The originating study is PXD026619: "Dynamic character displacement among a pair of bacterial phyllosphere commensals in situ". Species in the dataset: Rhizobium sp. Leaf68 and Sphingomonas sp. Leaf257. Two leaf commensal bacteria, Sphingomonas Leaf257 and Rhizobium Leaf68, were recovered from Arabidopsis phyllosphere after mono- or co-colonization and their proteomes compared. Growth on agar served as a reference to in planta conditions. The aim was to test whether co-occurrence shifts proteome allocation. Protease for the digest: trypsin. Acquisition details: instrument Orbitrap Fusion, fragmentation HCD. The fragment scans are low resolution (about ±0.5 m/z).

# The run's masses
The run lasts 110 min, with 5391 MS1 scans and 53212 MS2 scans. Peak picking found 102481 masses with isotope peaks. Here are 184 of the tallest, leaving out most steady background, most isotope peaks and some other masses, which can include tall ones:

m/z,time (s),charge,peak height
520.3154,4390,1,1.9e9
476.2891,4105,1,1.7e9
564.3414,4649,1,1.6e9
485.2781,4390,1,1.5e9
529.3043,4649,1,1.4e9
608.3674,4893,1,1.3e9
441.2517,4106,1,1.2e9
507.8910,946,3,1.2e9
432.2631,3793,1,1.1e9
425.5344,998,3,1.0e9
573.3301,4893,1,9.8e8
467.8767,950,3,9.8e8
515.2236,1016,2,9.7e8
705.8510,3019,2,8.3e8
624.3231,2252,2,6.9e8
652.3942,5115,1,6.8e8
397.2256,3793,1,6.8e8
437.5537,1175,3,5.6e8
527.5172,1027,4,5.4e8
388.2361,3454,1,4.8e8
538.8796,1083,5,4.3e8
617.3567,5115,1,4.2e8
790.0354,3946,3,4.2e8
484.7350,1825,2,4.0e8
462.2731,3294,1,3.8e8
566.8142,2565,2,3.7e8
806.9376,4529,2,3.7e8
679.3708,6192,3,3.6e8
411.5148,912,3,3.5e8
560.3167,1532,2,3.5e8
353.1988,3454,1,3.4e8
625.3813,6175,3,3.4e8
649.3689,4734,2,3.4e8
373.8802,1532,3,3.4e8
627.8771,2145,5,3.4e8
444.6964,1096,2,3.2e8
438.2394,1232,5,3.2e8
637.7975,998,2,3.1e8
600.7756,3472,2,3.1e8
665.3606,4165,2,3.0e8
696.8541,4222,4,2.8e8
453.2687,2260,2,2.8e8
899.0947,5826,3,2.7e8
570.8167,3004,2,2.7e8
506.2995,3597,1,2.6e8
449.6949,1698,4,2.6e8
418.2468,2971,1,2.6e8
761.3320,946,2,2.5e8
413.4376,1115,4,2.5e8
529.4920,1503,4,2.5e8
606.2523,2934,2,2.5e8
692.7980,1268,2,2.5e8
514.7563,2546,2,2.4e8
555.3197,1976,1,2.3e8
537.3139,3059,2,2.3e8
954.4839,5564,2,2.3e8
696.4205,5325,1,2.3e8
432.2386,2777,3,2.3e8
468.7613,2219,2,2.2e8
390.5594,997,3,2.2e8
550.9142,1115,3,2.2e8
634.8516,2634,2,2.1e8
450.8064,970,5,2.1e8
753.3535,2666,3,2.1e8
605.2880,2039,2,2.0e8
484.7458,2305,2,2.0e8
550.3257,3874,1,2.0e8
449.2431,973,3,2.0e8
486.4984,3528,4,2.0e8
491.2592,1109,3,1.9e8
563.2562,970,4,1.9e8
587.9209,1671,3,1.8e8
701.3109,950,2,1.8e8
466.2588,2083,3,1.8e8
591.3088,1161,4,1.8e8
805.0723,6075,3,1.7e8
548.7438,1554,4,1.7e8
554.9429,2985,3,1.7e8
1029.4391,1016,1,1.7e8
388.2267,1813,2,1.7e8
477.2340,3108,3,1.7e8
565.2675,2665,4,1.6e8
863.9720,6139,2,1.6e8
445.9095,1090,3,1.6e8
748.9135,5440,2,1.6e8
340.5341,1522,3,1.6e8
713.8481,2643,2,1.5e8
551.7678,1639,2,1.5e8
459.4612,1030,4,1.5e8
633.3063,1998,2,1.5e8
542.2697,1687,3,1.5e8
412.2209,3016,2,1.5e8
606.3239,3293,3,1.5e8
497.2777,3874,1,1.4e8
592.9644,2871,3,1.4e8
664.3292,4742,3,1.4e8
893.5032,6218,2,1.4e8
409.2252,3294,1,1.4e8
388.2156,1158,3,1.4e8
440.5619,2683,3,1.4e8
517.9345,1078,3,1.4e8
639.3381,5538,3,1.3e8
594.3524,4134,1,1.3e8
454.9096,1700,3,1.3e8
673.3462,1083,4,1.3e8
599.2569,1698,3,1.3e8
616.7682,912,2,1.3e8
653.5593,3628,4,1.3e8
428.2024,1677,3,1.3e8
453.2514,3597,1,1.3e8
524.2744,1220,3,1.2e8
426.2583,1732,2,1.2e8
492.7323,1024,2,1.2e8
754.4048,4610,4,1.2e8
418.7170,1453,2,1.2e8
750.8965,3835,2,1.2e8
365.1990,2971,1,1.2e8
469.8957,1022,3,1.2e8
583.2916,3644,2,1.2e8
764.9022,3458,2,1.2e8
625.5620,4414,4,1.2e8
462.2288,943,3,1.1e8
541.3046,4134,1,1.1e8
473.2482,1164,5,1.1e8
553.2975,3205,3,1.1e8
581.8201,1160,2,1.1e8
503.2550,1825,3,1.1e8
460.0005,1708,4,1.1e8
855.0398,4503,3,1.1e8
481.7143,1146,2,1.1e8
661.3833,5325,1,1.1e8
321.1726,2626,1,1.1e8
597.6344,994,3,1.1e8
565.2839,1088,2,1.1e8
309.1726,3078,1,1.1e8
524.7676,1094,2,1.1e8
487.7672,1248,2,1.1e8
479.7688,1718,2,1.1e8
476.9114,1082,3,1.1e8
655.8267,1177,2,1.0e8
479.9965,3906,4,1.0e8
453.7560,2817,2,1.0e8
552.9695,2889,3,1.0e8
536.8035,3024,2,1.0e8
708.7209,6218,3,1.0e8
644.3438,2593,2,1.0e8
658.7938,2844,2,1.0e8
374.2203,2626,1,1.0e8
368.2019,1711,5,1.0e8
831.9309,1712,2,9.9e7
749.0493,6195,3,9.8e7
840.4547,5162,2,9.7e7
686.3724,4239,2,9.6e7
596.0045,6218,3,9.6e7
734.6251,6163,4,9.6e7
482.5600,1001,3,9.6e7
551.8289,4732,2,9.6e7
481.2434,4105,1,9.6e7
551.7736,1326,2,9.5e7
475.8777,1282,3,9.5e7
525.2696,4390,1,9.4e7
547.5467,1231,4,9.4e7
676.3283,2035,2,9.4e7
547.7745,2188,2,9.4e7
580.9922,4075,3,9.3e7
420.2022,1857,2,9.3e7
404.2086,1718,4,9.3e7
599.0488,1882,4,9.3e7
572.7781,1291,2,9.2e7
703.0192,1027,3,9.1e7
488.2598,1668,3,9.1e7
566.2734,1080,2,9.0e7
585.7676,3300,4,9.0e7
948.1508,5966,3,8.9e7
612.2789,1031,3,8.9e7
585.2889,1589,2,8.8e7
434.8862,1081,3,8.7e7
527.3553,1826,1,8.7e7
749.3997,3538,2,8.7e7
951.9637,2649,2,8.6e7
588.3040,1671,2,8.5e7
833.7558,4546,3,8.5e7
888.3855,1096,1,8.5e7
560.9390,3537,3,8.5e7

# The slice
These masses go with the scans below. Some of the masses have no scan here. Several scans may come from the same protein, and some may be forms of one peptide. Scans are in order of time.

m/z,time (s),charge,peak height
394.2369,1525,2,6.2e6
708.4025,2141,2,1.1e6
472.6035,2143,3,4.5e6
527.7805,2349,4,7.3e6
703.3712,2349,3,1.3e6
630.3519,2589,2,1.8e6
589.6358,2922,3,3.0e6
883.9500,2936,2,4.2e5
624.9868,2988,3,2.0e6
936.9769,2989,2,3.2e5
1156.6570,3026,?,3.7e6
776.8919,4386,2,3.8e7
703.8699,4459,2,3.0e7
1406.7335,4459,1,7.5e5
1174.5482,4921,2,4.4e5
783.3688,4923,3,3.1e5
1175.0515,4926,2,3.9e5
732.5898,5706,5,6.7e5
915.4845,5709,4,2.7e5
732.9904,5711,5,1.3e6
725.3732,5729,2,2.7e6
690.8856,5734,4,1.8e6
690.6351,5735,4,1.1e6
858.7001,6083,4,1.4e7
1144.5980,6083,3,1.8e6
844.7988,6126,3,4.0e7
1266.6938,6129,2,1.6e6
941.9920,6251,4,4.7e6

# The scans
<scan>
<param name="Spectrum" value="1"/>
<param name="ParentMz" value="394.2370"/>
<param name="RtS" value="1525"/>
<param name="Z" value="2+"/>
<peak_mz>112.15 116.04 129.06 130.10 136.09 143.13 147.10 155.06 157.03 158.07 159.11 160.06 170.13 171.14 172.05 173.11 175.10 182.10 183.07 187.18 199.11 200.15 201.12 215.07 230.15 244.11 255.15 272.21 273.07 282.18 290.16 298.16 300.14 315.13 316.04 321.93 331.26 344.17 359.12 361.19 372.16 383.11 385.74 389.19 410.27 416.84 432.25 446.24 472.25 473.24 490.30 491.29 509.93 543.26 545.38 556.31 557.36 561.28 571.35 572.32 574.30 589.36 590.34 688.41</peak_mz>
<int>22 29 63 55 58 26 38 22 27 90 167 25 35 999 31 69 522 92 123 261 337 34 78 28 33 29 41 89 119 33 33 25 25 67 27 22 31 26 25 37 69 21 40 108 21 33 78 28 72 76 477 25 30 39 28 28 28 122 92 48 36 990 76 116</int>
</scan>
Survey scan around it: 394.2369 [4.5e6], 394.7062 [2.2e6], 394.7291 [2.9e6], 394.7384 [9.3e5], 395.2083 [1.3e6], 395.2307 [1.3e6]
Suggested sequence: VVVTVDR (confidence 95%)
Protein: Beta-ketoacyl-[acyl-carrier-protein] synthase III (fabH, A0ABU5LRG8, Sphingomonas sanguinis)
Annotated peaks: 171.14 a2, 589.36 y5, 175.10 y1, 490.30 y4, 199.11 b2, 273.07 y2-NH3, 688.41 y6, 389.19 y3, 182.10 b2-NH3, 571.35 y5-H2O, 158.07 y1-NH3, 272.21 y2-H2O, 590.34 y5 iso1, 473.24 y4-NH3, 472.25 y4-H2O, 372.16 y3-NH3, 290.16 y2, 491.29 y4 iso1, 298.16 b3

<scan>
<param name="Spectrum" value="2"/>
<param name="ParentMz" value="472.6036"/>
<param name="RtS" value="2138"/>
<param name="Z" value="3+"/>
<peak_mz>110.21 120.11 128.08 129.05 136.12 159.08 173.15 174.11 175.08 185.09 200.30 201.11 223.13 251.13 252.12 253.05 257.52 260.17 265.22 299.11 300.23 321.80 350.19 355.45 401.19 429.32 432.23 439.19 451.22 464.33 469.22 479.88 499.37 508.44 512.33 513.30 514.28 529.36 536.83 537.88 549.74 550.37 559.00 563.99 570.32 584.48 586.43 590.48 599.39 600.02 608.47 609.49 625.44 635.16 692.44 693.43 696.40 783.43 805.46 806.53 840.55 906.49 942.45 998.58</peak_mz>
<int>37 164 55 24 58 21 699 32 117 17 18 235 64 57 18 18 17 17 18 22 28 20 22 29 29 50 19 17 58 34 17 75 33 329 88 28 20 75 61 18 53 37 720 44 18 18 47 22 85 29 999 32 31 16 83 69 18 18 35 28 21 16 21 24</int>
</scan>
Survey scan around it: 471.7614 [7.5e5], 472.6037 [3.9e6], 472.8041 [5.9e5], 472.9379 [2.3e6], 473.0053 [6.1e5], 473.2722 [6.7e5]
Suggested sequence: SIVTGTGSALPTRR (confidence 99%)
Protein: Beta-ketoacyl-[acyl-carrier-protein] synthase III (fabH, A0ABU5LRG8, Sphingomonas sanguinis)
Annotated peaks: 608.47 y12++, 559.00 y11++, 173.15 a2, 508.44 y10++, 201.11 b2, 175.08 y1, 512.33 y4-NH3, 599.39 y12-H2O++, 479.88 y9++, 529.36 y4, 429.32 y8++, 625.44 y5-NH3, 401.19 b4, 300.23 b3, 513.30 y4-NH3 iso1, 321.80 y5++

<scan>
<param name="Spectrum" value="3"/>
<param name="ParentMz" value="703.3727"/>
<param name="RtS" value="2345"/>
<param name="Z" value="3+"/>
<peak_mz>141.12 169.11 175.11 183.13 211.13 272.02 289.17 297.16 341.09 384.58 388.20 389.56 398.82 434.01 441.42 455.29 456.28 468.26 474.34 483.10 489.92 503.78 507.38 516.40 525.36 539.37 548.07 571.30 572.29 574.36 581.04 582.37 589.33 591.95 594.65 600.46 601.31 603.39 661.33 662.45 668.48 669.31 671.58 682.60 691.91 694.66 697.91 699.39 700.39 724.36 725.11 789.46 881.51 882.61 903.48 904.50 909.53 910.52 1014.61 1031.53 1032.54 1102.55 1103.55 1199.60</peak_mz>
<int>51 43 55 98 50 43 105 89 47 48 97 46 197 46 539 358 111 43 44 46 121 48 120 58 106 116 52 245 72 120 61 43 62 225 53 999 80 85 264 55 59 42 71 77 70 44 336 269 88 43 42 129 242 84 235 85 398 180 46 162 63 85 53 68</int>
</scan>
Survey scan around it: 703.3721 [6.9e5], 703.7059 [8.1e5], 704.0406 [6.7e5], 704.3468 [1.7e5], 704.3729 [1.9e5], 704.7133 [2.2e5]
Suggested sequence: ALRDDKPIPAQNQSWVNR (confidence 99%)
Protein: Secreted protein (N4G62_06025, A0ABU5LNR9, Sphingomonas sanguinis)
Annotated peaks: 600.46 y10++, 909.53 b8, 455.29 b8++, 699.39 b6, 661.33 y5, 571.30 b5, 881.51 a8, 903.48 y7, 398.82 b7++, 1031.53 y8, 789.46 y6, 574.36 y4, 539.37 b10++, 289.17 y2, 388.20 y3, 700.39 b6 iso1, 603.39 b11++, 904.50 y7 iso1, 1102.55 y9, 572.29 b5 iso1, 1199.60 y10, 1032.54 y8 iso1, 516.40 y8++, 662.45 y5 iso1, 175.11 y1, 1103.55 y9 iso1, 503.78 b9++, 724.36 b13++

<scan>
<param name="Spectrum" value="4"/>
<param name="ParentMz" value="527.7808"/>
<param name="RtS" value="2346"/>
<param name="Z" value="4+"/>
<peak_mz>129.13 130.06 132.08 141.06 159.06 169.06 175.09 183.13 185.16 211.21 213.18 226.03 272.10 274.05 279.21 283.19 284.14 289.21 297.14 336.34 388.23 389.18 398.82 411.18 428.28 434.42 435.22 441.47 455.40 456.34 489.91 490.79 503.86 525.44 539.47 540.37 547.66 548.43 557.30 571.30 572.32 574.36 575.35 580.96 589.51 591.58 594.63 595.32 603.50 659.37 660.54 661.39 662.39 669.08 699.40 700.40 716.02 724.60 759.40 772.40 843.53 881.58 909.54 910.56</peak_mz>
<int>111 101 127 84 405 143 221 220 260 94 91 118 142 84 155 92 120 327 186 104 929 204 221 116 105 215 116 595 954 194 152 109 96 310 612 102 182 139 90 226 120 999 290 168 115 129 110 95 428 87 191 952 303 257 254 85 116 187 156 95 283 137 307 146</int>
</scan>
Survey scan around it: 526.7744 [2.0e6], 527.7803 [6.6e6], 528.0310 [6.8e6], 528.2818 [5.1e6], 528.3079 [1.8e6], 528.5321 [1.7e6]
The same neutral mass as scan 3, at another charge and at about the same time. Shared peaks include scan 3's b10++, b11++, b13++, y1, y2, y3, y4 and y5.
Suggested sequence: ALRDDKPIPAQNQSWVNR (confidence 99%)
Protein: Secreted protein (N4G62_06025, A0ABU5LNR9, Sphingomonas sanguinis)
Annotated peaks: 574.36 y4, 455.40 b8++, 661.39 y5, 388.23 y3, 539.47 b10++, 603.50 b11++, 159.06 imm W, 289.21 y2, 909.54 b8, 662.39 y5 iso1, 575.35 y4 iso1, 185.16 b2, 699.40 b6, 571.30 b5, 398.82 b7++, 175.09 y1, 389.18 y3 iso1, 660.54 b12++, 724.60 b13++, 881.58 a8, 428.28 a4, 503.86 b9++, 772.40 y6-NH3, 557.30 y4-NH3, 700.40 b6 iso1

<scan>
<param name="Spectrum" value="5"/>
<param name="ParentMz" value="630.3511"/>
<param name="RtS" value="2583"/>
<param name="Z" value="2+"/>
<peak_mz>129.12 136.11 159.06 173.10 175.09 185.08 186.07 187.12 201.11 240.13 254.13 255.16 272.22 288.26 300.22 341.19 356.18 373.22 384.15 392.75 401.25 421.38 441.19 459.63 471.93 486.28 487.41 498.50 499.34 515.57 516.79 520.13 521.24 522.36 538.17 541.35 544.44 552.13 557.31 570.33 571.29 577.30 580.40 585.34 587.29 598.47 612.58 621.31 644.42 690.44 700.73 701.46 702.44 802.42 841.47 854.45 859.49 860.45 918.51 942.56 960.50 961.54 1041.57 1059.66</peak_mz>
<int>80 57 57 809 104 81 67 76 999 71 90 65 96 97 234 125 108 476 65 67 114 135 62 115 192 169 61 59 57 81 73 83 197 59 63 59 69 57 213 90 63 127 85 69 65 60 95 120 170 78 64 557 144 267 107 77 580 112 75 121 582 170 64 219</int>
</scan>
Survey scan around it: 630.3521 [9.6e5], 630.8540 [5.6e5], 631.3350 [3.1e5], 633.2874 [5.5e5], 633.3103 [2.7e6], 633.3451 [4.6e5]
Relative to scan 2, this peptide measures about 156.10 Da lighter. Shared peaks include scan 2's b2, b3, b4 and y1. Moved by the same mass: that scan's y4 to 373.22 (y3 here).
Suggested sequence: SIVTGTGSALPTR (confidence 99%)
Protein: Beta-ketoacyl-[acyl-carrier-protein] synthase III (fabH, A0ABU5LRG8, Sphingomonas sanguinis)
Annotated peaks: 201.11 b2, 173.10 a2, 960.50 y10, 859.49 y9, 701.46 y7, 373.22 y3, 802.42 y8, 300.22 b3, 1059.66 y11, 557.31 y5, 471.93 y10-H2O++, 644.42 y6, 961.54 y10 iso1, 486.28 y4, 702.44 y7 iso1, 421.38 y9-H2O++, 942.56 y10-H2O, 621.31 precursor-H2O++, 401.25 b4, 860.45 y9 iso1, 356.18 y3-NH3, 841.47 y9-H2O, 175.09 y1, 272.22 a3, 392.75 y8-H2O++, 1041.57 y11-H2O, 441.19 b5-NH3, 487.41 y4 iso1, 541.35 b6-H2O

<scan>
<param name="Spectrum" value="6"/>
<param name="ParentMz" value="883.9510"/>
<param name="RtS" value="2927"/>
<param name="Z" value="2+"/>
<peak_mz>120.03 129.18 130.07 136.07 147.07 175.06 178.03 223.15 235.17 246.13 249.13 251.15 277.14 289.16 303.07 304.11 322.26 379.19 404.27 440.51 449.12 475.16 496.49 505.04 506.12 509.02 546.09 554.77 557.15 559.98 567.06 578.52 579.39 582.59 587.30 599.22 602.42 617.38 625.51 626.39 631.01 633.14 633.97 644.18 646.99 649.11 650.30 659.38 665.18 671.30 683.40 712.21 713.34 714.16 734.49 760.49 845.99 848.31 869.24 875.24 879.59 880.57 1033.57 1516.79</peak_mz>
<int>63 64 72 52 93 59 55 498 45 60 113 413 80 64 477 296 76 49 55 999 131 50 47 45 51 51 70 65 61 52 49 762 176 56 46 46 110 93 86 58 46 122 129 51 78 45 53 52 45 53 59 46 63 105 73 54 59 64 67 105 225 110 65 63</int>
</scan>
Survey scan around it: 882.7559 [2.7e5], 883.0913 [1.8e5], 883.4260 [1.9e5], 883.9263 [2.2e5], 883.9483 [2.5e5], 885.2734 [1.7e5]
Suggested sequence: HIAGPEETTATLAADAAK (confidence 99%)
Protein: Beta-ketoacyl-[acyl-carrier-protein] synthase III (fabH, A0ABU5LRG8, Sphingomonas sanguinis)
Annotated peaks: 223.15 a2, 251.15 b2, 602.42 b12-H2O++, 875.24 precursor-H2O++, 147.07 y1, 322.26 b3, 734.49 b7, 130.07 y1-NH3, 1033.57 y11, 289.16 y3, 129.18 y1-H2O, 1516.79 y16, 404.27 y4, 760.49 y8, 659.38 y7, 475.16 y5, 379.19 b4, 587.30 b6-H2O

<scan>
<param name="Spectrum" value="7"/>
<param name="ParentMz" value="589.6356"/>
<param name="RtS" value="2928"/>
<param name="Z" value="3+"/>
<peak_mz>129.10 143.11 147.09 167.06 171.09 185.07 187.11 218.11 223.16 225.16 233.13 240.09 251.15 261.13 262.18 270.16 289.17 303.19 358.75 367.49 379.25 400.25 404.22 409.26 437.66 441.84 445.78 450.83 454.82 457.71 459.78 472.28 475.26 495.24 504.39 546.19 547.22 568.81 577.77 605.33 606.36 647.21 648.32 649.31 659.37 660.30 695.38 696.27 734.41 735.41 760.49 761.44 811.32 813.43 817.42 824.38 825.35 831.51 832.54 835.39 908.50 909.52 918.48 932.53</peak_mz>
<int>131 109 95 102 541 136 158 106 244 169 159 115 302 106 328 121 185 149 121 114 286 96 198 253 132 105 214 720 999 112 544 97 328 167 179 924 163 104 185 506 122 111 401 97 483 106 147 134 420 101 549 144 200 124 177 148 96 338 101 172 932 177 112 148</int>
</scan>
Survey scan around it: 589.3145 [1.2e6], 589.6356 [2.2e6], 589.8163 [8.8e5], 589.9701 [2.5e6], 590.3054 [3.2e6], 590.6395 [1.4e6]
The same neutral mass as scan 6, in a different charge state and at about the same time. Shared peaks include scan 6's b4, b7, y1, y3, y4, y5, y7 and y8.
Suggested sequence: HIAGPEETTATLAADAAK (confidence 99%)
Protein: Beta-ketoacyl-[acyl-carrier-protein] synthase III (fabH, A0ABU5LRG8, Sphingomonas sanguinis)
Annotated peaks: 546.19 y6, 760.49 y8, 459.78 b9-H2O++, 605.33 b6, 659.37 y7, 734.41 b7, 831.51 y9, 475.26 y5, 251.15 b2, 379.25 b4, 223.16 a2, 404.22 y4, 289.17 y3, 504.39 b10++, 817.42 b8-H2O, 835.39 b8, 495.24 b10-H2O++, 547.22 y6 iso1, 233.13 b2-H2O, 303.19 b6++, 932.53 y10, 761.44 y8 iso1, 129.10 y1-H2O, 606.36 b6 iso1, 918.48 b9-H2O, 218.11 y2, 660.30 y7 iso1, 832.54 y9 iso1, 735.41 b7 iso1, 147.09 y1

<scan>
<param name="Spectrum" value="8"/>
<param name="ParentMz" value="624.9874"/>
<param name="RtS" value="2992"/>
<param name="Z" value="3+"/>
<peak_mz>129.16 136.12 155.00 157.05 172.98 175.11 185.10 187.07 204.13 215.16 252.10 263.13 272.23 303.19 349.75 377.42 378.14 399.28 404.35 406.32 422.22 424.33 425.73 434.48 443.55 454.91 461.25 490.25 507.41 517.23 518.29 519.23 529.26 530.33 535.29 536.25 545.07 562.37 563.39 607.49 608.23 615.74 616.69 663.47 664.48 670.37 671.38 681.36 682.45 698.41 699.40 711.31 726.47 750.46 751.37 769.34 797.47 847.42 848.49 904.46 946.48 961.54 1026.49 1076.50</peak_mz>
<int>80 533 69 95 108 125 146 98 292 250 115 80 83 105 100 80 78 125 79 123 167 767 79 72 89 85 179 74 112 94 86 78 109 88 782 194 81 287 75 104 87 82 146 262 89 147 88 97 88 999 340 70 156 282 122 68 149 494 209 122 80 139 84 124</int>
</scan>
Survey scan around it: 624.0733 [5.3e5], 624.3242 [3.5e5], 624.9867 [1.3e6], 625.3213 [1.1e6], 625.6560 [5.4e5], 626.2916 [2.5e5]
Suggested sequence: HNGLLYVDGGPSTTGTVGK (confidence 99%)
Protein: Beta-ketoacyl-[acyl-carrier-protein] synthase III (fabH, A0ABU5LRG8, Sphingomonas sanguinis)
Annotated peaks: 698.41 b6, 535.29 b5, 424.33 y9++, 136.12 imm Y, 847.42 y9, 699.40 b6 iso1, 204.13 y2, 562.37 y6, 750.46 y8, 663.47 y7, 848.49 y9 iso1, 536.25 b5 iso1, 461.25 y5, 422.22 b4, 726.47 y15++ or b15-H2O++, 797.47 b7, 961.54 y11, 399.28 b7++, 1076.50 y12, 904.46 y10, 751.37 y8 iso1, 252.10 b2, 303.19 y3, 349.75 b6++, 681.36 b6-NH3, 664.48 y7 iso1, 1026.49 b10, 129.16 y1-H2O, 404.35 y4, 563.39 y6 iso1, 155.00 b3++

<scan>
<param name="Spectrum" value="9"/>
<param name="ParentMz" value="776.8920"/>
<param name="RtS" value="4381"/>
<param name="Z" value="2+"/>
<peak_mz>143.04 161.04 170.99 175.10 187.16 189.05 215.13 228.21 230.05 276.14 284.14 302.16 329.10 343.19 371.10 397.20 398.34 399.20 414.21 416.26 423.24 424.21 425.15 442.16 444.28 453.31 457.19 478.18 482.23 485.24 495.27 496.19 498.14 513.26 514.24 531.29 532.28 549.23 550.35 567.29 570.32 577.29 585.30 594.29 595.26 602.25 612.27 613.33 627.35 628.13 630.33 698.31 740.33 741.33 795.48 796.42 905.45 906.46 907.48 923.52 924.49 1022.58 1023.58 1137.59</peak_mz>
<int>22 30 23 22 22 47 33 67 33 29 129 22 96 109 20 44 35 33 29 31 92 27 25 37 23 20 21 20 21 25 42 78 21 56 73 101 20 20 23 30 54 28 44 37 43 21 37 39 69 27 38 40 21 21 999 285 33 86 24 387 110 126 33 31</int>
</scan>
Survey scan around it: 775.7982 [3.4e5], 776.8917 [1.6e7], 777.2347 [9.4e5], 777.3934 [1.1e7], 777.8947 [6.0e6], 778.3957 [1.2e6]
Suggested sequence: STLNDVQPAGFFTR (confidence 99%)
Protein: Serine hydroxymethyltransferase (glyA, A0A7Y7QY00, Sphingomonas sanguinis)
Annotated peaks: 795.48 y7, 923.52 y8, 796.42 y7 iso1, 284.14 b3-H2O, 1022.58 y9, 924.49 y8 iso1, 531.29 b5, 423.24 y3, 906.46 y8-NH3, 514.24 b5-NH3, 627.35 y5, 513.26 b5-H2O, 570.32 y4, 189.05 b2, 698.31 y6, 613.33 b6-NH3, 630.33 b6, 612.27 b6-H2O, 905.45 y8-H2O, 1023.58 y9 iso1, 1137.59 y10, 416.26 b4, 161.04 a2, 276.14 y2, 424.21 y3 iso1, 907.48 y8-NH3 iso1, 302.16 b3, 175.10 y1, 741.33 b7-NH3, 602.25 a6, 740.33 b7-H2O, 532.28 b5 iso1

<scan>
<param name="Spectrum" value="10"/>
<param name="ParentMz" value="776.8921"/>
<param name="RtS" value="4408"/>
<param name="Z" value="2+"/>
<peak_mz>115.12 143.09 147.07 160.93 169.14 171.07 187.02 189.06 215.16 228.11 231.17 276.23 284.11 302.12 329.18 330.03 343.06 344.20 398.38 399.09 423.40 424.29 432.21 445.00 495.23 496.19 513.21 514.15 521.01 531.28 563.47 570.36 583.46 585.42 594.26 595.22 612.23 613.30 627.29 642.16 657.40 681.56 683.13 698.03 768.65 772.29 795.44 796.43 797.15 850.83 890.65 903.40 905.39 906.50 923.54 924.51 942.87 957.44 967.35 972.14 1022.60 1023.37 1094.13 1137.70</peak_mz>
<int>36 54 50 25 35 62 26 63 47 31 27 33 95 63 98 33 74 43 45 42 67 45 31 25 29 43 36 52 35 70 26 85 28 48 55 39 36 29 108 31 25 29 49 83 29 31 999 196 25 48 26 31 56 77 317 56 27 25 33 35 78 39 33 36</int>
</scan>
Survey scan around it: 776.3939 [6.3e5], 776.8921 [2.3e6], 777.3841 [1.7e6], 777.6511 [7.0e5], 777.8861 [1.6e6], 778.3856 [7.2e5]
Same precursor as scan 9 and at about the same time. Recurring here: scan 9's y2, y3, y4, y5, y7, y8, y9 and y10.
Suggested sequence: STLNDVQPAGFFTR (confidence 99%)
Protein: Serine hydroxymethyltransferase (glyA, A0A7Y7QY00, Sphingomonas sanguinis)
Annotated peaks: 795.44 y7, 923.54 y8, 796.43 y7 iso1, 627.29 y5, 284.11 b3-H2O, 570.36 y4, 1022.60 y9, 906.50 y8-NH3, 531.28 b5, 423.40 y3, 302.12 b3, 189.06 b2, 171.07 b2-H2O, 924.51 y8 iso1, 514.15 b5-NH3, 513.21 b5-H2O, 612.23 b6-H2O, 1137.70 y10, 276.23 y2

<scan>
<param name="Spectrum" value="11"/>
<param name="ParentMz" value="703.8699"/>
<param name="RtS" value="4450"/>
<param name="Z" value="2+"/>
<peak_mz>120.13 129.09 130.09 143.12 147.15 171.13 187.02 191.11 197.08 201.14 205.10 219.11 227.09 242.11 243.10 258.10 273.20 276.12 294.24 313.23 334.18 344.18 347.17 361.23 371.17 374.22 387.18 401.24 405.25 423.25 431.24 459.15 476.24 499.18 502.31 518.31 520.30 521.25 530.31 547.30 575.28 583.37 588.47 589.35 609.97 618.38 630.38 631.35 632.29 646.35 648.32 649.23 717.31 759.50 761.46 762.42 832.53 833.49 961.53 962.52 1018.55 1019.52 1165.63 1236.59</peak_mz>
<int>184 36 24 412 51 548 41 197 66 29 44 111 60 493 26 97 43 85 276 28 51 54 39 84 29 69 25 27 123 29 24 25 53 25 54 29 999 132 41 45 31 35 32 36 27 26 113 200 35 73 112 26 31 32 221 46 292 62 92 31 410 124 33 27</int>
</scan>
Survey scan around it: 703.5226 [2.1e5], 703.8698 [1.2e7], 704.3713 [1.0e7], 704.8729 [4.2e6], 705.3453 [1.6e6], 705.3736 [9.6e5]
Suggested sequence: AVAFGEALQPEFK (confidence 99%)
Protein: a variant or close relative of Serine hydroxymethyltransferase (glyA, A0A7Y7QY00, Sphingomonas sanguinis)
Annotated peaks: 520.30 y4, 171.13 b2, 242.11 b3, 143.12 a2, 1018.55 y9, 832.53 y7, 294.24 y2, 761.46 y6, 631.35 y5-NH3, 120.13 imm F, 521.25 y4 iso1, 1019.52 y9 iso1, 405.25 y3-H2O, 630.38 y5-H2O, 648.32 y5, 961.53 y8, 276.12 y2-H2O, 361.23 a4, 646.35 b7, 833.49 y7 iso1, 502.31 y4-H2O, 147.15 y1, 762.42 y6 iso1, 547.30 a6, 129.09 y1-H2O, 632.29 y5-NH3 iso1, 583.37 y10++, 1165.63 y10, 759.50 b8, 962.52 y8 iso1, 575.28 b6, 371.17 b4-H2O, 423.25 y3, 1236.59 y11, 618.38 a7, 649.23 y5 iso1

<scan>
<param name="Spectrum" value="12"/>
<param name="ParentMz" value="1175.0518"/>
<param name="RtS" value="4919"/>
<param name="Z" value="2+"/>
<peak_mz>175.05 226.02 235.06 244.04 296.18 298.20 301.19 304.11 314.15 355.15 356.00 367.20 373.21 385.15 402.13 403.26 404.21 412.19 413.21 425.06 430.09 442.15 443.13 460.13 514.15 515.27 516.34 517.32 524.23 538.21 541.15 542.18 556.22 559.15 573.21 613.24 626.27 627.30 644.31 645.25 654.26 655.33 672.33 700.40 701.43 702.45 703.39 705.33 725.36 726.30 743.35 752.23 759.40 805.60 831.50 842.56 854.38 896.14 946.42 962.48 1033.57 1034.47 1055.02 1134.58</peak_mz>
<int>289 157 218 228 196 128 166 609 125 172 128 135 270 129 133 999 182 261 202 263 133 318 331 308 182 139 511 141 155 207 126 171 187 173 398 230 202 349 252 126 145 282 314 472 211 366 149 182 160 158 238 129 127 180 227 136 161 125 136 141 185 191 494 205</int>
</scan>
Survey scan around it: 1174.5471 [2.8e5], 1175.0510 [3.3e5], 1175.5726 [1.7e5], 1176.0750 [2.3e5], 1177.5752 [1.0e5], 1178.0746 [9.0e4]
Suggested sequence: VSNEELAQEVDTSDEWIVER at M+1 (confidence 99%)
Protein: Beta-ketoacyl-[acyl-carrier-protein] synthase III (fabH, A0ABU5LRG8, Sphingomonas sanguinis)
Annotated peaks: 403.26 y3, 304.11 y2, 516.34 y4, 702.45 y5, 672.33 b6, 175.05 y1, 655.33 b6-NH3, 412.19 b4-H2O, 644.31 a6, 743.35 b7, 831.50 y6, 1134.58 y9, 1033.57 y8, 404.21 y3 iso1, 559.15 b5, 542.18 b5-NH3, 301.19 b3, 854.38 b8-NH3, 725.36 b7-H2O, 703.39 y5 iso1, 654.26 b6-H2O, 517.32 y4 iso1, 946.42 y7, 402.13 a4, 430.09 b4, 541.15 b5-H2O

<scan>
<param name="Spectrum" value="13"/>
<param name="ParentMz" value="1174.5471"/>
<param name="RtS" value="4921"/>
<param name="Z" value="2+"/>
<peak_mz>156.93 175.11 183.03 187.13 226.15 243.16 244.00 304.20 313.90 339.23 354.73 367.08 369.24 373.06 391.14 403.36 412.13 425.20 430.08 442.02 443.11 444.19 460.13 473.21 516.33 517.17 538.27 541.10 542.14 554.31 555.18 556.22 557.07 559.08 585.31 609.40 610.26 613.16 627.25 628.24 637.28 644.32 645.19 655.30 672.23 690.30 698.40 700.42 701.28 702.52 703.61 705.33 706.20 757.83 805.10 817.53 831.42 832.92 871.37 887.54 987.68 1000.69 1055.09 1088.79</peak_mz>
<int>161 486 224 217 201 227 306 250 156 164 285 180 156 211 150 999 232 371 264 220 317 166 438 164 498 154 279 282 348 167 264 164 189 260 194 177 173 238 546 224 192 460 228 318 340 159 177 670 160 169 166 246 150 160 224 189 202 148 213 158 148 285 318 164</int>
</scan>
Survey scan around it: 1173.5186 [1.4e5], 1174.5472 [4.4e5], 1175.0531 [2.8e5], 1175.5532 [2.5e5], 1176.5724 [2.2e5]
Suggested sequence: VSNEELAQEVDTSDEWIVER (confidence 99%)
Protein: Beta-ketoacyl-[acyl-carrier-protein] synthase III (fabH, A0ABU5LRG8, Sphingomonas sanguinis)
Annotated peaks: 403.36 y3, 516.33 y4, 175.11 y1, 644.32 a6, 542.14 b5-NH3, 672.23 b6, 655.30 b6-NH3, 1000.69 b9, 541.10 b5-H2O, 430.08 b4, 559.08 b5, 304.20 y2, 412.13 b4-H2O, 187.13 b2, 871.37 b8, 831.42 y6, 702.52 y5, 517.17 y4 iso1

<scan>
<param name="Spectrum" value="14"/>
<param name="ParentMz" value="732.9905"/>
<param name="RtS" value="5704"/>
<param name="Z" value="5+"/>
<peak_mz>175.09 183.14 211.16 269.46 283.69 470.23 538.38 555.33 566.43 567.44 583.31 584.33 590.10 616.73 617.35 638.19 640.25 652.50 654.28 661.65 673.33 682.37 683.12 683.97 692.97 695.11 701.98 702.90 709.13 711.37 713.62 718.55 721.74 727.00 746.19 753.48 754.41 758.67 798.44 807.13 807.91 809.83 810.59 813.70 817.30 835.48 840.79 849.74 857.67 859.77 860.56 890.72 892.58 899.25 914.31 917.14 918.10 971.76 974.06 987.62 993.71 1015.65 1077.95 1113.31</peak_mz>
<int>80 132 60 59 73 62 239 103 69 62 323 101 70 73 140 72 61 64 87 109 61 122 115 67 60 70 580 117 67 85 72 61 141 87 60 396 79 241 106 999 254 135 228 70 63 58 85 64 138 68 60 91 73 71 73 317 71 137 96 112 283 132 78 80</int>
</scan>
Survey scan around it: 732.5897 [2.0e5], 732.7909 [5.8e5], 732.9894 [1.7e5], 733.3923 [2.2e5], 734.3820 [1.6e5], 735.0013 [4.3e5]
Suggested sequence: ARGANLVAGGTDTHLALVDLTPLGITGRDADEALER at M+2 (confidence 99%)
Protein: a variant or close relative of Serine hydroxymethyltransferase (glyA, A0A7Y7QY00, Sphingomonas sanguinis)
Annotated peaks: 807.13 y15++, 701.98 y13++, 753.48 b8, 583.31 b6, 917.14 b19++, 758.67 y14++, 617.35 y5, 857.67 y16++, 971.76 y18++, 809.83 b25+++ or b17++, 682.37 b7, 661.65 b14++, 555.33 a6, 584.33 b6 iso1, 1113.31 y21++, 175.09 y1, 754.41 b8 iso1, 470.23 b5, 673.33 y12++, 211.16 b2-NH3

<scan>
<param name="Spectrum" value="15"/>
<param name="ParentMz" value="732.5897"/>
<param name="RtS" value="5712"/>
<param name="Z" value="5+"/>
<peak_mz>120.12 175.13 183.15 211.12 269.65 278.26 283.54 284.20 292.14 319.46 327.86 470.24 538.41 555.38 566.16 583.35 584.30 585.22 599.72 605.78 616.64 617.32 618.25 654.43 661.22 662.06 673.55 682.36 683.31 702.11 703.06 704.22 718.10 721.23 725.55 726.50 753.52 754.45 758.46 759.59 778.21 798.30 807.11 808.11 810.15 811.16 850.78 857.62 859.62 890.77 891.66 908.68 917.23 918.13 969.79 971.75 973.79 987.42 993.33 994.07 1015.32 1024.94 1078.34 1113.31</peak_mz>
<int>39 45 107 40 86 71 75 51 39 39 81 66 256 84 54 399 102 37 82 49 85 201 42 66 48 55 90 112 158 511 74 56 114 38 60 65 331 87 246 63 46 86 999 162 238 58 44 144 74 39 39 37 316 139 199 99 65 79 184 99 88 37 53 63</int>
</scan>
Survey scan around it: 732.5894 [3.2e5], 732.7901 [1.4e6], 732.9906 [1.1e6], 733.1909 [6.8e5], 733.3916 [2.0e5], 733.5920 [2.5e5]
Suggested sequence: ARGANLVAGGTDTHLALVDLTPLGITGRDADEALER (confidence 99%)
Protein: a variant or close relative of Serine hydroxymethyltransferase (glyA, A0A7Y7QY00, Sphingomonas sanguinis)
Annotated peaks: 807.11 y15++, 702.11 y13++, 583.35 b6, 753.52 b8 or b16++, 917.23 b19++, 758.46 y14++, 810.15 b17++ or b25+++, 617.32 y5, 969.79 y28+++, 993.33 y29+++, 683.31 b21+++, 857.62 y16++, 718.10 b15++, 682.36 b7, 584.30 b6 iso1, 971.75 y18++, 673.55 y12++, 555.38 a6, 654.43 a7, 973.79 b20++, 175.13 y1, 618.25 y5 iso1, 211.12 b2-NH3, 292.14 b6++

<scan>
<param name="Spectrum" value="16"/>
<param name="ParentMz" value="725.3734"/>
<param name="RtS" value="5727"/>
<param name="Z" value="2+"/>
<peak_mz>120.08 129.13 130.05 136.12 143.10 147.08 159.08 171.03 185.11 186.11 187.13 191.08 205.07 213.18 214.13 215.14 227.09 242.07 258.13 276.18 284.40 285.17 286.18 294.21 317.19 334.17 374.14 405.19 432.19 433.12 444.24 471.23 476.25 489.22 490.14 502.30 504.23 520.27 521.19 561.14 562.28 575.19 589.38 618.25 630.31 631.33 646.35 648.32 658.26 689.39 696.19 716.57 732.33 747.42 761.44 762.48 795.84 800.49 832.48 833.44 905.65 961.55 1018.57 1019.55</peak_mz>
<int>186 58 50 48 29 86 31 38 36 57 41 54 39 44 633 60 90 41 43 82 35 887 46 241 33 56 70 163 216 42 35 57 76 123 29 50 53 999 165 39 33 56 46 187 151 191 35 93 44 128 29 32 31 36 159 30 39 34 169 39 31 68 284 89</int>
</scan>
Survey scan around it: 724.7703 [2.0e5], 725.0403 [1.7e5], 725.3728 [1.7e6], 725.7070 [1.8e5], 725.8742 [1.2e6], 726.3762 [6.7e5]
Relative to scan 11, the neutral mass is about 43.01 Da heavier. The peaks in common include that scan's y1, y2, y4, y5, y6, y7, y8 and y9. Moved by the same mass: that scan's b2 to 214.13, b3 to 285.17, b6 to 618.25, b7 to 689.39.
Suggested sequence: [Carbamyl]-AVAFGEALQPEFK (confidence 90%)
Protein: a variant or close relative of Serine hydroxymethyltransferase (glyA, A0A7Y7QY00, Sphingomonas sanguinis)
Annotated peaks: 520.27 y4, 285.17 b3, 214.13 b2, 1018.57 y9, 294.21 y2, 432.19 b4, 631.33 y5-NH3, 618.25 b6, 120.08 imm F, 832.48 y7, 521.19 y4 iso1, 405.19 y3-H2O, 761.44 y6, 630.31 y5-H2O, 689.39 b7, 489.22 b5, 648.32 y5, 1019.55 y9 iso1, 147.08 y1, 276.18 y2-H2O, 961.55 y8, 129.13 y1-H2O, 471.23 b5-H2O, 186.11 a2, 502.30 y4-H2O, 433.12 b4 iso1, 833.44 y7 iso1, 762.48 y6 iso1, 490.14 b5 iso1

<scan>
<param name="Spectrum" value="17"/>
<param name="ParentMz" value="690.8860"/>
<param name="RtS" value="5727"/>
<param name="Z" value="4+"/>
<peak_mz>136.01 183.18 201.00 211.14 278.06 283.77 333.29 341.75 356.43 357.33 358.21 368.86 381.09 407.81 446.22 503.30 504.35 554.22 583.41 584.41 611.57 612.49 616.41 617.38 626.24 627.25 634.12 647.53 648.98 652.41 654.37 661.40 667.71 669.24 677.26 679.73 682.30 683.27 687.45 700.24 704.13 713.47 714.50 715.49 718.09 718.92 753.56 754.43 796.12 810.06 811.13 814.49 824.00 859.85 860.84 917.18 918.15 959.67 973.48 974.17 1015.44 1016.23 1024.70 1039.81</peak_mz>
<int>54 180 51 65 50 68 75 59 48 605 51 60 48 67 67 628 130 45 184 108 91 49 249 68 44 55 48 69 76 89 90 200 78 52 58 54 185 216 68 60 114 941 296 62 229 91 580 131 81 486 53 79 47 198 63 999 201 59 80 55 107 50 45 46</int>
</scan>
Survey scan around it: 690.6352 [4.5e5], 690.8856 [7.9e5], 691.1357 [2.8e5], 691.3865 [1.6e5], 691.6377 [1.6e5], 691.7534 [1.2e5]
Suggested sequence: ARGANLVAGGTDTHLALVDLTPLGITGR at M+1 (confidence 98%)
Protein: a variant or close relative of Serine hydroxymethyltransferase (glyA, A0A7Y7QY00, Sphingomonas sanguinis)
Annotated peaks: 917.18 b19++, 713.47 y7, 503.30 y5, 357.33 y7++, 753.56 b16++ or b8, 810.06 b17++ or b25+++, 714.50 y7 iso1, 616.41 y6, 718.09 b15++, 683.27 b21+++, 661.40 b14++, 859.85 b18++, 682.30 b7, 583.41 b6, 504.35 y5 iso1, 1015.44 b21-H2O++ or b21-NH3++, 654.37 a7 or y13-H2O++, 652.41 b14-H2O++, 973.48 b20++, 814.49 y8, 333.29 y3, 617.38 y6 iso1, 446.22 y4, 407.81 y8++, 211.14 b2-NH3, 341.75 b7++, 356.43 b4, 1039.81 y21++

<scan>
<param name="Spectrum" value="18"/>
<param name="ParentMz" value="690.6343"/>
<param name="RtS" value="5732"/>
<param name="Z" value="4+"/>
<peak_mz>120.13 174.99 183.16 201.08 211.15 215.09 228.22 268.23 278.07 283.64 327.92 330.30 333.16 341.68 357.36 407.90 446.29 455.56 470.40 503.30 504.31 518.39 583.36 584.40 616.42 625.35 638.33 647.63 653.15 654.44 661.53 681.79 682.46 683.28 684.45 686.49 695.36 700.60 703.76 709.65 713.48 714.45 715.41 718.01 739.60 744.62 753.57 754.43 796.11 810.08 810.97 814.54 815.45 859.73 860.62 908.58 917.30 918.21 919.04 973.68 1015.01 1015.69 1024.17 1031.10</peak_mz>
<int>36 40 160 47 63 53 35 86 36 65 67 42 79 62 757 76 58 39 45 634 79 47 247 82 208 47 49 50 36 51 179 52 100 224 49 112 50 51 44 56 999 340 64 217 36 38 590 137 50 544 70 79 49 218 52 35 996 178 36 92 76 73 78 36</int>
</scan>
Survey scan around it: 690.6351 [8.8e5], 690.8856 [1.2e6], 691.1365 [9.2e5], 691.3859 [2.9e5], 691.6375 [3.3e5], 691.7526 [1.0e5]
Compared with scan 15, the neutral mass is about 899.40 Da lighter. Shared peaks include that scan's b6, b7, b15++, b19++, b20++ and b21+++. Moved by the same mass, divided by the ion's charge: that scan's y15++ to 357.36 (y7++ here).
Suggested sequence: ARGANLVAGGTDTHLALVDLTPLGITGR (confidence 99%)
Protein: a variant or close relative of Serine hydroxymethyltransferase (glyA, A0A7Y7QY00, Sphingomonas sanguinis)
Annotated peaks: 713.48 y7, 917.30 b19++, 357.36 y7++, 503.30 y5, 753.57 b16++ or b8, 810.08 b17++, 714.45 y7 iso1, 583.36 b6, 683.28 b21+++, 859.73 b18++, 718.01 b15++, 616.42 y6, 661.53 b14++, 686.49 precursor-H2O++++, 682.46 b7, 973.68 b20++, 268.23 b3-NH3, 584.40 b6 iso1, 333.16 y3, 814.54 y8, 504.31 y5 iso1, 1024.17 b21++, 211.15 b2-NH3, 446.29 y4, 815.45 y8 iso1, 470.40 b5, 228.22 b2

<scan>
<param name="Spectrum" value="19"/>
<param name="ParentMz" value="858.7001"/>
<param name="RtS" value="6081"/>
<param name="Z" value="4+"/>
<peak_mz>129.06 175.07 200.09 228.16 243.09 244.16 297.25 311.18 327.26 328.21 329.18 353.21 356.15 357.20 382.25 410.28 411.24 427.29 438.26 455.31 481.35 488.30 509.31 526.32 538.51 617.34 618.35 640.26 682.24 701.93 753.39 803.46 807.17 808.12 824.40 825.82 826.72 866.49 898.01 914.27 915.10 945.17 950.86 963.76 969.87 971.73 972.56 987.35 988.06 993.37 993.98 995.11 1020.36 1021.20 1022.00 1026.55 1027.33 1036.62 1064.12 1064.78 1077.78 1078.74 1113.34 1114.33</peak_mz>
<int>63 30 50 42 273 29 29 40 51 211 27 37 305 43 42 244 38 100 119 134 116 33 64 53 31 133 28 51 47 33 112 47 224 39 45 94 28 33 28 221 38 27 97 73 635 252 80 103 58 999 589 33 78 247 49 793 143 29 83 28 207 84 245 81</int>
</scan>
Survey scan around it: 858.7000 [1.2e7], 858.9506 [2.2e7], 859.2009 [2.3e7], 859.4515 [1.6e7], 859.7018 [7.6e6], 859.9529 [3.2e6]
Compared with scan 15, the neutral mass is about 227.14 Da lighter. Recurring here: scan 15's y1, y5, y13++, y15++, y18++, y28+++ and y29+++. Moved by the same mass: scan 15's b6 to 356.15 (b4 here), b7 to 455.31 (b5 here).
Suggested sequence: GANLVAGGTDTHLALVDLTPLGITGRDADEALER (confidence 99%)
Protein: a variant or close relative of Serine hydroxymethyltransferase (glyA, A0A7Y7QY00, Sphingomonas sanguinis)
Annotated peaks: 993.37 y29+++, 1026.55 y30+++, 969.87 y28+++, 356.15 b4, 243.09 b3, 971.73 y18++, 1021.20 y19++, 1113.34 y21++, 807.17 y15++, 914.27 y17++, 328.21 a4, 1077.78 y20++, 455.31 b5, 617.34 y5, 438.26 b5-NH3, 427.29 a5, 950.86 y27+++ or b20-NH3++, 825.82 y23+++, 1064.12 y31+++, 509.31 b6-NH3, 129.06 b2, 526.32 b6, 640.26 b8, 357.20 b4 iso1, 701.93 y13++, 488.30 y4, 175.07 y1, 618.35 y5 iso1

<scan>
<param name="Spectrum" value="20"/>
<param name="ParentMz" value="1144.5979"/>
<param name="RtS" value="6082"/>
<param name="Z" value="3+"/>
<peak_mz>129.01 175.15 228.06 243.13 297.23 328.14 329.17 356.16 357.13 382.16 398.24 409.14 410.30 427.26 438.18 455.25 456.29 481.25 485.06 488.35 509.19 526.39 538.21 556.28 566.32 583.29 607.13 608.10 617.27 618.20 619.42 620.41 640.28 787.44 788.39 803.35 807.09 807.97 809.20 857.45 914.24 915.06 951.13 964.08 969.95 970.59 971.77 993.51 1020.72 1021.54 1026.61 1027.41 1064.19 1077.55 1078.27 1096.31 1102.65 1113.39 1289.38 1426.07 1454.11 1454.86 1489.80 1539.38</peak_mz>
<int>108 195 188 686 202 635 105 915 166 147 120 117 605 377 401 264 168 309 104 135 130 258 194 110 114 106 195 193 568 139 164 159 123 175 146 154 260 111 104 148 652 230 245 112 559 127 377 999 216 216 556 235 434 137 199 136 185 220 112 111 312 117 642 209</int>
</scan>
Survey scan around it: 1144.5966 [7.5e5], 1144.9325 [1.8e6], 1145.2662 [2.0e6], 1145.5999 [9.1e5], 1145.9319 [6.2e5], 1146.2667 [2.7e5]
The same neutral mass as scan 19, at another charge and at about the same time. Shared peaks include that scan's y5, y15++, y17++, y18++, y28+++, y29+++, y30+++ and y31+++.
Suggested sequence: GANLVAGGTDTHLALVDLTPLGITGRDADEALER (confidence 99%)
Protein: a variant or close relative of Serine hydroxymethyltransferase (glyA, A0A7Y7QY00, Sphingomonas sanguinis)
Annotated peaks: 993.51 y29+++, 356.16 b4, 243.13 b3, 914.24 y17++, 328.14 a4, 617.27 y5, 969.95 y28+++, 1026.61 y30+++, 1064.19 y31+++, 438.18 b5-NH3, 971.77 y18++, 427.26 a5, 1454.11 y28++, 455.25 b5, 807.09 y15++, 526.39 b6, 175.15 y1, 357.13 b4 iso1, 803.35 y7, 857.45 y16++, 618.20 y5 iso1, 1077.55 y20++ or b12-NH3, 488.35 y4, 509.19 b6-NH3, 640.28 b8, 566.32 b7-NH3 or y10++, 129.01 b2, 583.29 b7

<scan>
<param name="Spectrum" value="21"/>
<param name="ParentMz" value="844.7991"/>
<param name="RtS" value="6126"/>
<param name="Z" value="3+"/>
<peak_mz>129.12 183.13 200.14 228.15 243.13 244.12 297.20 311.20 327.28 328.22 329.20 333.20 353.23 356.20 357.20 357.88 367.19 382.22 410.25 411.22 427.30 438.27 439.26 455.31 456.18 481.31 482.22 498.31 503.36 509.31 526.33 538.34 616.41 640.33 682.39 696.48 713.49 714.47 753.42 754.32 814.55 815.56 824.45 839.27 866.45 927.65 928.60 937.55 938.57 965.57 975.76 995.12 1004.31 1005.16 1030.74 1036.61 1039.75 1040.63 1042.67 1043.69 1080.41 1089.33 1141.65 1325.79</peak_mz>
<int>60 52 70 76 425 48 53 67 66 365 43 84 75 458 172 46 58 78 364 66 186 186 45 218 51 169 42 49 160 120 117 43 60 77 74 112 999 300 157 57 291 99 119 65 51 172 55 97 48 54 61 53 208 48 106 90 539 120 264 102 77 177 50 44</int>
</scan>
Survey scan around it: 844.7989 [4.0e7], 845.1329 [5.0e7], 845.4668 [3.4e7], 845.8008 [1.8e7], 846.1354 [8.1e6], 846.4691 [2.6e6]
Against scan 18, the neutral mass is about 227.13 Da lighter. The peaks in common include that scan's y3, y5, y6, y7 and y8. Shifted by that mass: that scan's b5 to 243.13 (b3 here), b6 to 356.20 (b4 here), b7 to 455.31 (b5 here).
Suggested sequence: GANLVAGGTDTHLALVDLTPLGITGR (confidence 99%)
Protein: a variant or close relative of Serine hydroxymethyltransferase (glyA, A0A7Y7QY00, Sphingomonas sanguinis)
Annotated peaks: 713.49 y7, 1039.75 y21++, 356.20 b4, 243.13 b3, 328.22 a4, 714.47 y7 iso1, 814.55 y8, 1042.67 y10, 455.31 b5, 1004.31 y20++, 427.30 a5, 438.27 b5-NH3, 1089.33 y22++, 927.65 y9, 503.36 y5, 509.31 b6-NH3, 526.33 b6, 696.48 b15++ or y7-NH3, 1030.74 y21-H2O++, 1043.69 y10 iso1, 815.56 y8 iso1, 333.20 y3, 640.33 b8, 975.76 y19++, 129.12 b2, 616.41 y6, 928.60 y9 iso1, 995.12 y20-H2O++, 456.18 b5 iso1, 1141.65 y11, 439.26 b5-NH3 iso1, 1325.79 y13

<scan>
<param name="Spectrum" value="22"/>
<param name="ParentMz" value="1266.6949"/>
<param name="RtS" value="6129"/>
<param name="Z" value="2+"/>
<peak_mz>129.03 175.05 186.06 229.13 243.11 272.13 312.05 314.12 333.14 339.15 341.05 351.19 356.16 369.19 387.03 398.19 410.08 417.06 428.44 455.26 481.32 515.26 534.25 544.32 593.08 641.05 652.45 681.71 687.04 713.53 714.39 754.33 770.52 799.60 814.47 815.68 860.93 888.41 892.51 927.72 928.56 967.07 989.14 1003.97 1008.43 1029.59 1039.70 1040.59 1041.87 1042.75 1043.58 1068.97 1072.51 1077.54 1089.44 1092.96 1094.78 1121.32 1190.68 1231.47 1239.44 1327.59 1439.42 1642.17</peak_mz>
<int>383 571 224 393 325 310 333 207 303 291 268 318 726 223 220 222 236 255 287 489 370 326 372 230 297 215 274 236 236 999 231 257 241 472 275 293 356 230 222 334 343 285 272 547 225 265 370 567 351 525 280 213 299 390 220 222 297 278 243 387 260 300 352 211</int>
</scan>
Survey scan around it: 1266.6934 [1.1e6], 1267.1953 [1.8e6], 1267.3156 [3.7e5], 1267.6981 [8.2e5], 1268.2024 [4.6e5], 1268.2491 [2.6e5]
Same neutral mass as scan 21, in a different charge state and at about the same time. The peaks in common include that scan's y3, y7, y8, y9, y10, y20++, y21++ and y22++.
Suggested sequence: GANLVAGGTDTHLALVDLTPLGITGR (confidence 99%)
Protein: a variant or close relative of Serine hydroxymethyltransferase (glyA, A0A7Y7QY00, Sphingomonas sanguinis)
Annotated peaks: 713.53 y7, 356.16 b4, 175.05 y1, 1003.97 y20++, 1042.75 y10, 455.26 b5, 1077.54 b12-NH3, 129.03 b2, 1039.70 y21++, 927.72 y9, 243.11 b3, 333.14 y3, 339.15 b4-NH3, 1043.58 y10 iso1, 814.47 y8, 1190.68 b13-NH3, 714.39 y7 iso1, 1089.44 y22++

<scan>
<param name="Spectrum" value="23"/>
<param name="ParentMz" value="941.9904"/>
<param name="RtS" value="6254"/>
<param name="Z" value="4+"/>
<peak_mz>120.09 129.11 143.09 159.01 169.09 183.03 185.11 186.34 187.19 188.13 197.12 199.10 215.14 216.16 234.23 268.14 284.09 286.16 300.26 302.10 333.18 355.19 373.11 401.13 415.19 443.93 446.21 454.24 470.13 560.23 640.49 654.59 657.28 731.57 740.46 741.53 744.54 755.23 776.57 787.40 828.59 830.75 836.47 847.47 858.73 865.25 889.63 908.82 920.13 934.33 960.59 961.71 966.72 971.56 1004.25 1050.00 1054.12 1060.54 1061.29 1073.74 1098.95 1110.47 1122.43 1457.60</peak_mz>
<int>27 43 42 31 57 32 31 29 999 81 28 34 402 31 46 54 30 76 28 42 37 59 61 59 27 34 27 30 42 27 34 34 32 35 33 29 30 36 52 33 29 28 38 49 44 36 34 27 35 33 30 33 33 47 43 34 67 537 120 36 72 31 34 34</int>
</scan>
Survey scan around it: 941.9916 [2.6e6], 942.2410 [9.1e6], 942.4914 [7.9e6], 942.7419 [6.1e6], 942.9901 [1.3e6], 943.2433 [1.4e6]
Suggested sequence: TLADADPAVFAGVAHELEREQTQIELIASENIVSK (confidence 99%)
Protein: Serine hydroxymethyltransferase (glyA, A0A7Y7QY00, Sphingomonas sanguinis)
Annotated peaks: 187.19 a2, 1060.54 y29+++, 215.14 b2, 286.16 b3, 401.13 b4, 268.14 b3-H2O, 847.47 y8, 234.23 y2, 129.11 y1-H2O, 836.47 b9-H2O, 333.18 y3, 1073.74 y10, 960.59 y9, 454.24 b5-H2O, 197.12 b2-H2O, 446.21 y4, 120.09 imm F

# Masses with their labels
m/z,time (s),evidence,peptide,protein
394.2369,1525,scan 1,VVVTVDR,fabH
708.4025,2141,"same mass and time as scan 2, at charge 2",SIVTGTGSALPTRR,fabH
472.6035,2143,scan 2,SIVTGTGSALPTRR,fabH
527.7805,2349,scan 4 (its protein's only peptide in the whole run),ALRDDKPIPAQNQSWVNR,Secreted protein (A0ABU5LNR9) (rests on one peptide)
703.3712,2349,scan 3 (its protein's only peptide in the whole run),ALRDDKPIPAQNQSWVNR,Secreted protein (A0ABU5LNR9) (rests on one peptide)
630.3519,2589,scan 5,SIVTGTGSALPTR,fabH
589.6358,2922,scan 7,HIAGPEETTATLAADAAK,fabH
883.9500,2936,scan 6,HIAGPEETTATLAADAAK,fabH
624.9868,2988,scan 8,HNGLLYVDGGPSTTGTVGK,fabH
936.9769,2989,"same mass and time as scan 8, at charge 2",HNGLLYVDGGPSTTGTVGK,fabH
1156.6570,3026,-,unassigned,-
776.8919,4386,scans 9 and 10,STLNDVQPAGFFTR,glyA
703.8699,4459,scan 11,AVAFGEALQPEFK,a variant or close relative of glyA
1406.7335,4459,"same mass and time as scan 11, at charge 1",AVAFGEALQPEFK,a variant or close relative of glyA
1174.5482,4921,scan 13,VSNEELAQEVDTSDEWIVER,fabH
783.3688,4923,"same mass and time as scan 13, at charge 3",VSNEELAQEVDTSDEWIVER,fabH
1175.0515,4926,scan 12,VSNEELAQEVDTSDEWIVER at M+1,fabH
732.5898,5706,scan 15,ARGANLVAGGTDTHLALVDLTPLGITGRDADEALER,a variant or close relative of glyA
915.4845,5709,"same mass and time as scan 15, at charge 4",ARGANLVAGGTDTHLALVDLTPLGITGRDADEALER,a variant or close relative of glyA
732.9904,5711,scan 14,ARGANLVAGGTDTHLALVDLTPLGITGRDADEALER at M+2,a variant or close relative of glyA
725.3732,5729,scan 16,[Carbamyl]-AVAFGEALQPEFK,a variant or close relative of glyA
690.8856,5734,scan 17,ARGANLVAGGTDTHLALVDLTPLGITGR at M+1,a variant or close relative of glyA
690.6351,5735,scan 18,ARGANLVAGGTDTHLALVDLTPLGITGR,a variant or close relative of glyA
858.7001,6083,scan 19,GANLVAGGTDTHLALVDLTPLGITGRDADEALER,a variant or close relative of glyA
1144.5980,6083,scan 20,GANLVAGGTDTHLALVDLTPLGITGRDADEALER,a variant or close relative of glyA
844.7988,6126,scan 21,GANLVAGGTDTHLALVDLTPLGITGR,a variant or close relative of glyA
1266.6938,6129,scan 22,GANLVAGGTDTHLALVDLTPLGITGR,a variant or close relative of glyA
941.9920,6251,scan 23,TLADADPAVFAGVAHELEREQTQIELIASENIVSK,glyA

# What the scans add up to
- Scans 1, 2, 5, 6, 7, 8, 12 and 13: 6 peptides of Beta-ketoacyl-[acyl-carrier-protein] synthase III (fabH, A0ABU5LRG8, Sphingomonas sanguinis). These scans cover residues 4-37, 44-61, 191-209 and 270-276 of its 322 residues.
- Scans 9, 10, 11, 14, 15, 16, 17, 18, 19, 20, 21, 22 and 23: 7 peptides of Serine hydroxymethyltransferase (glyA, A0A7Y7QY00, Sphingomonas sanguinis) or of its close relatives.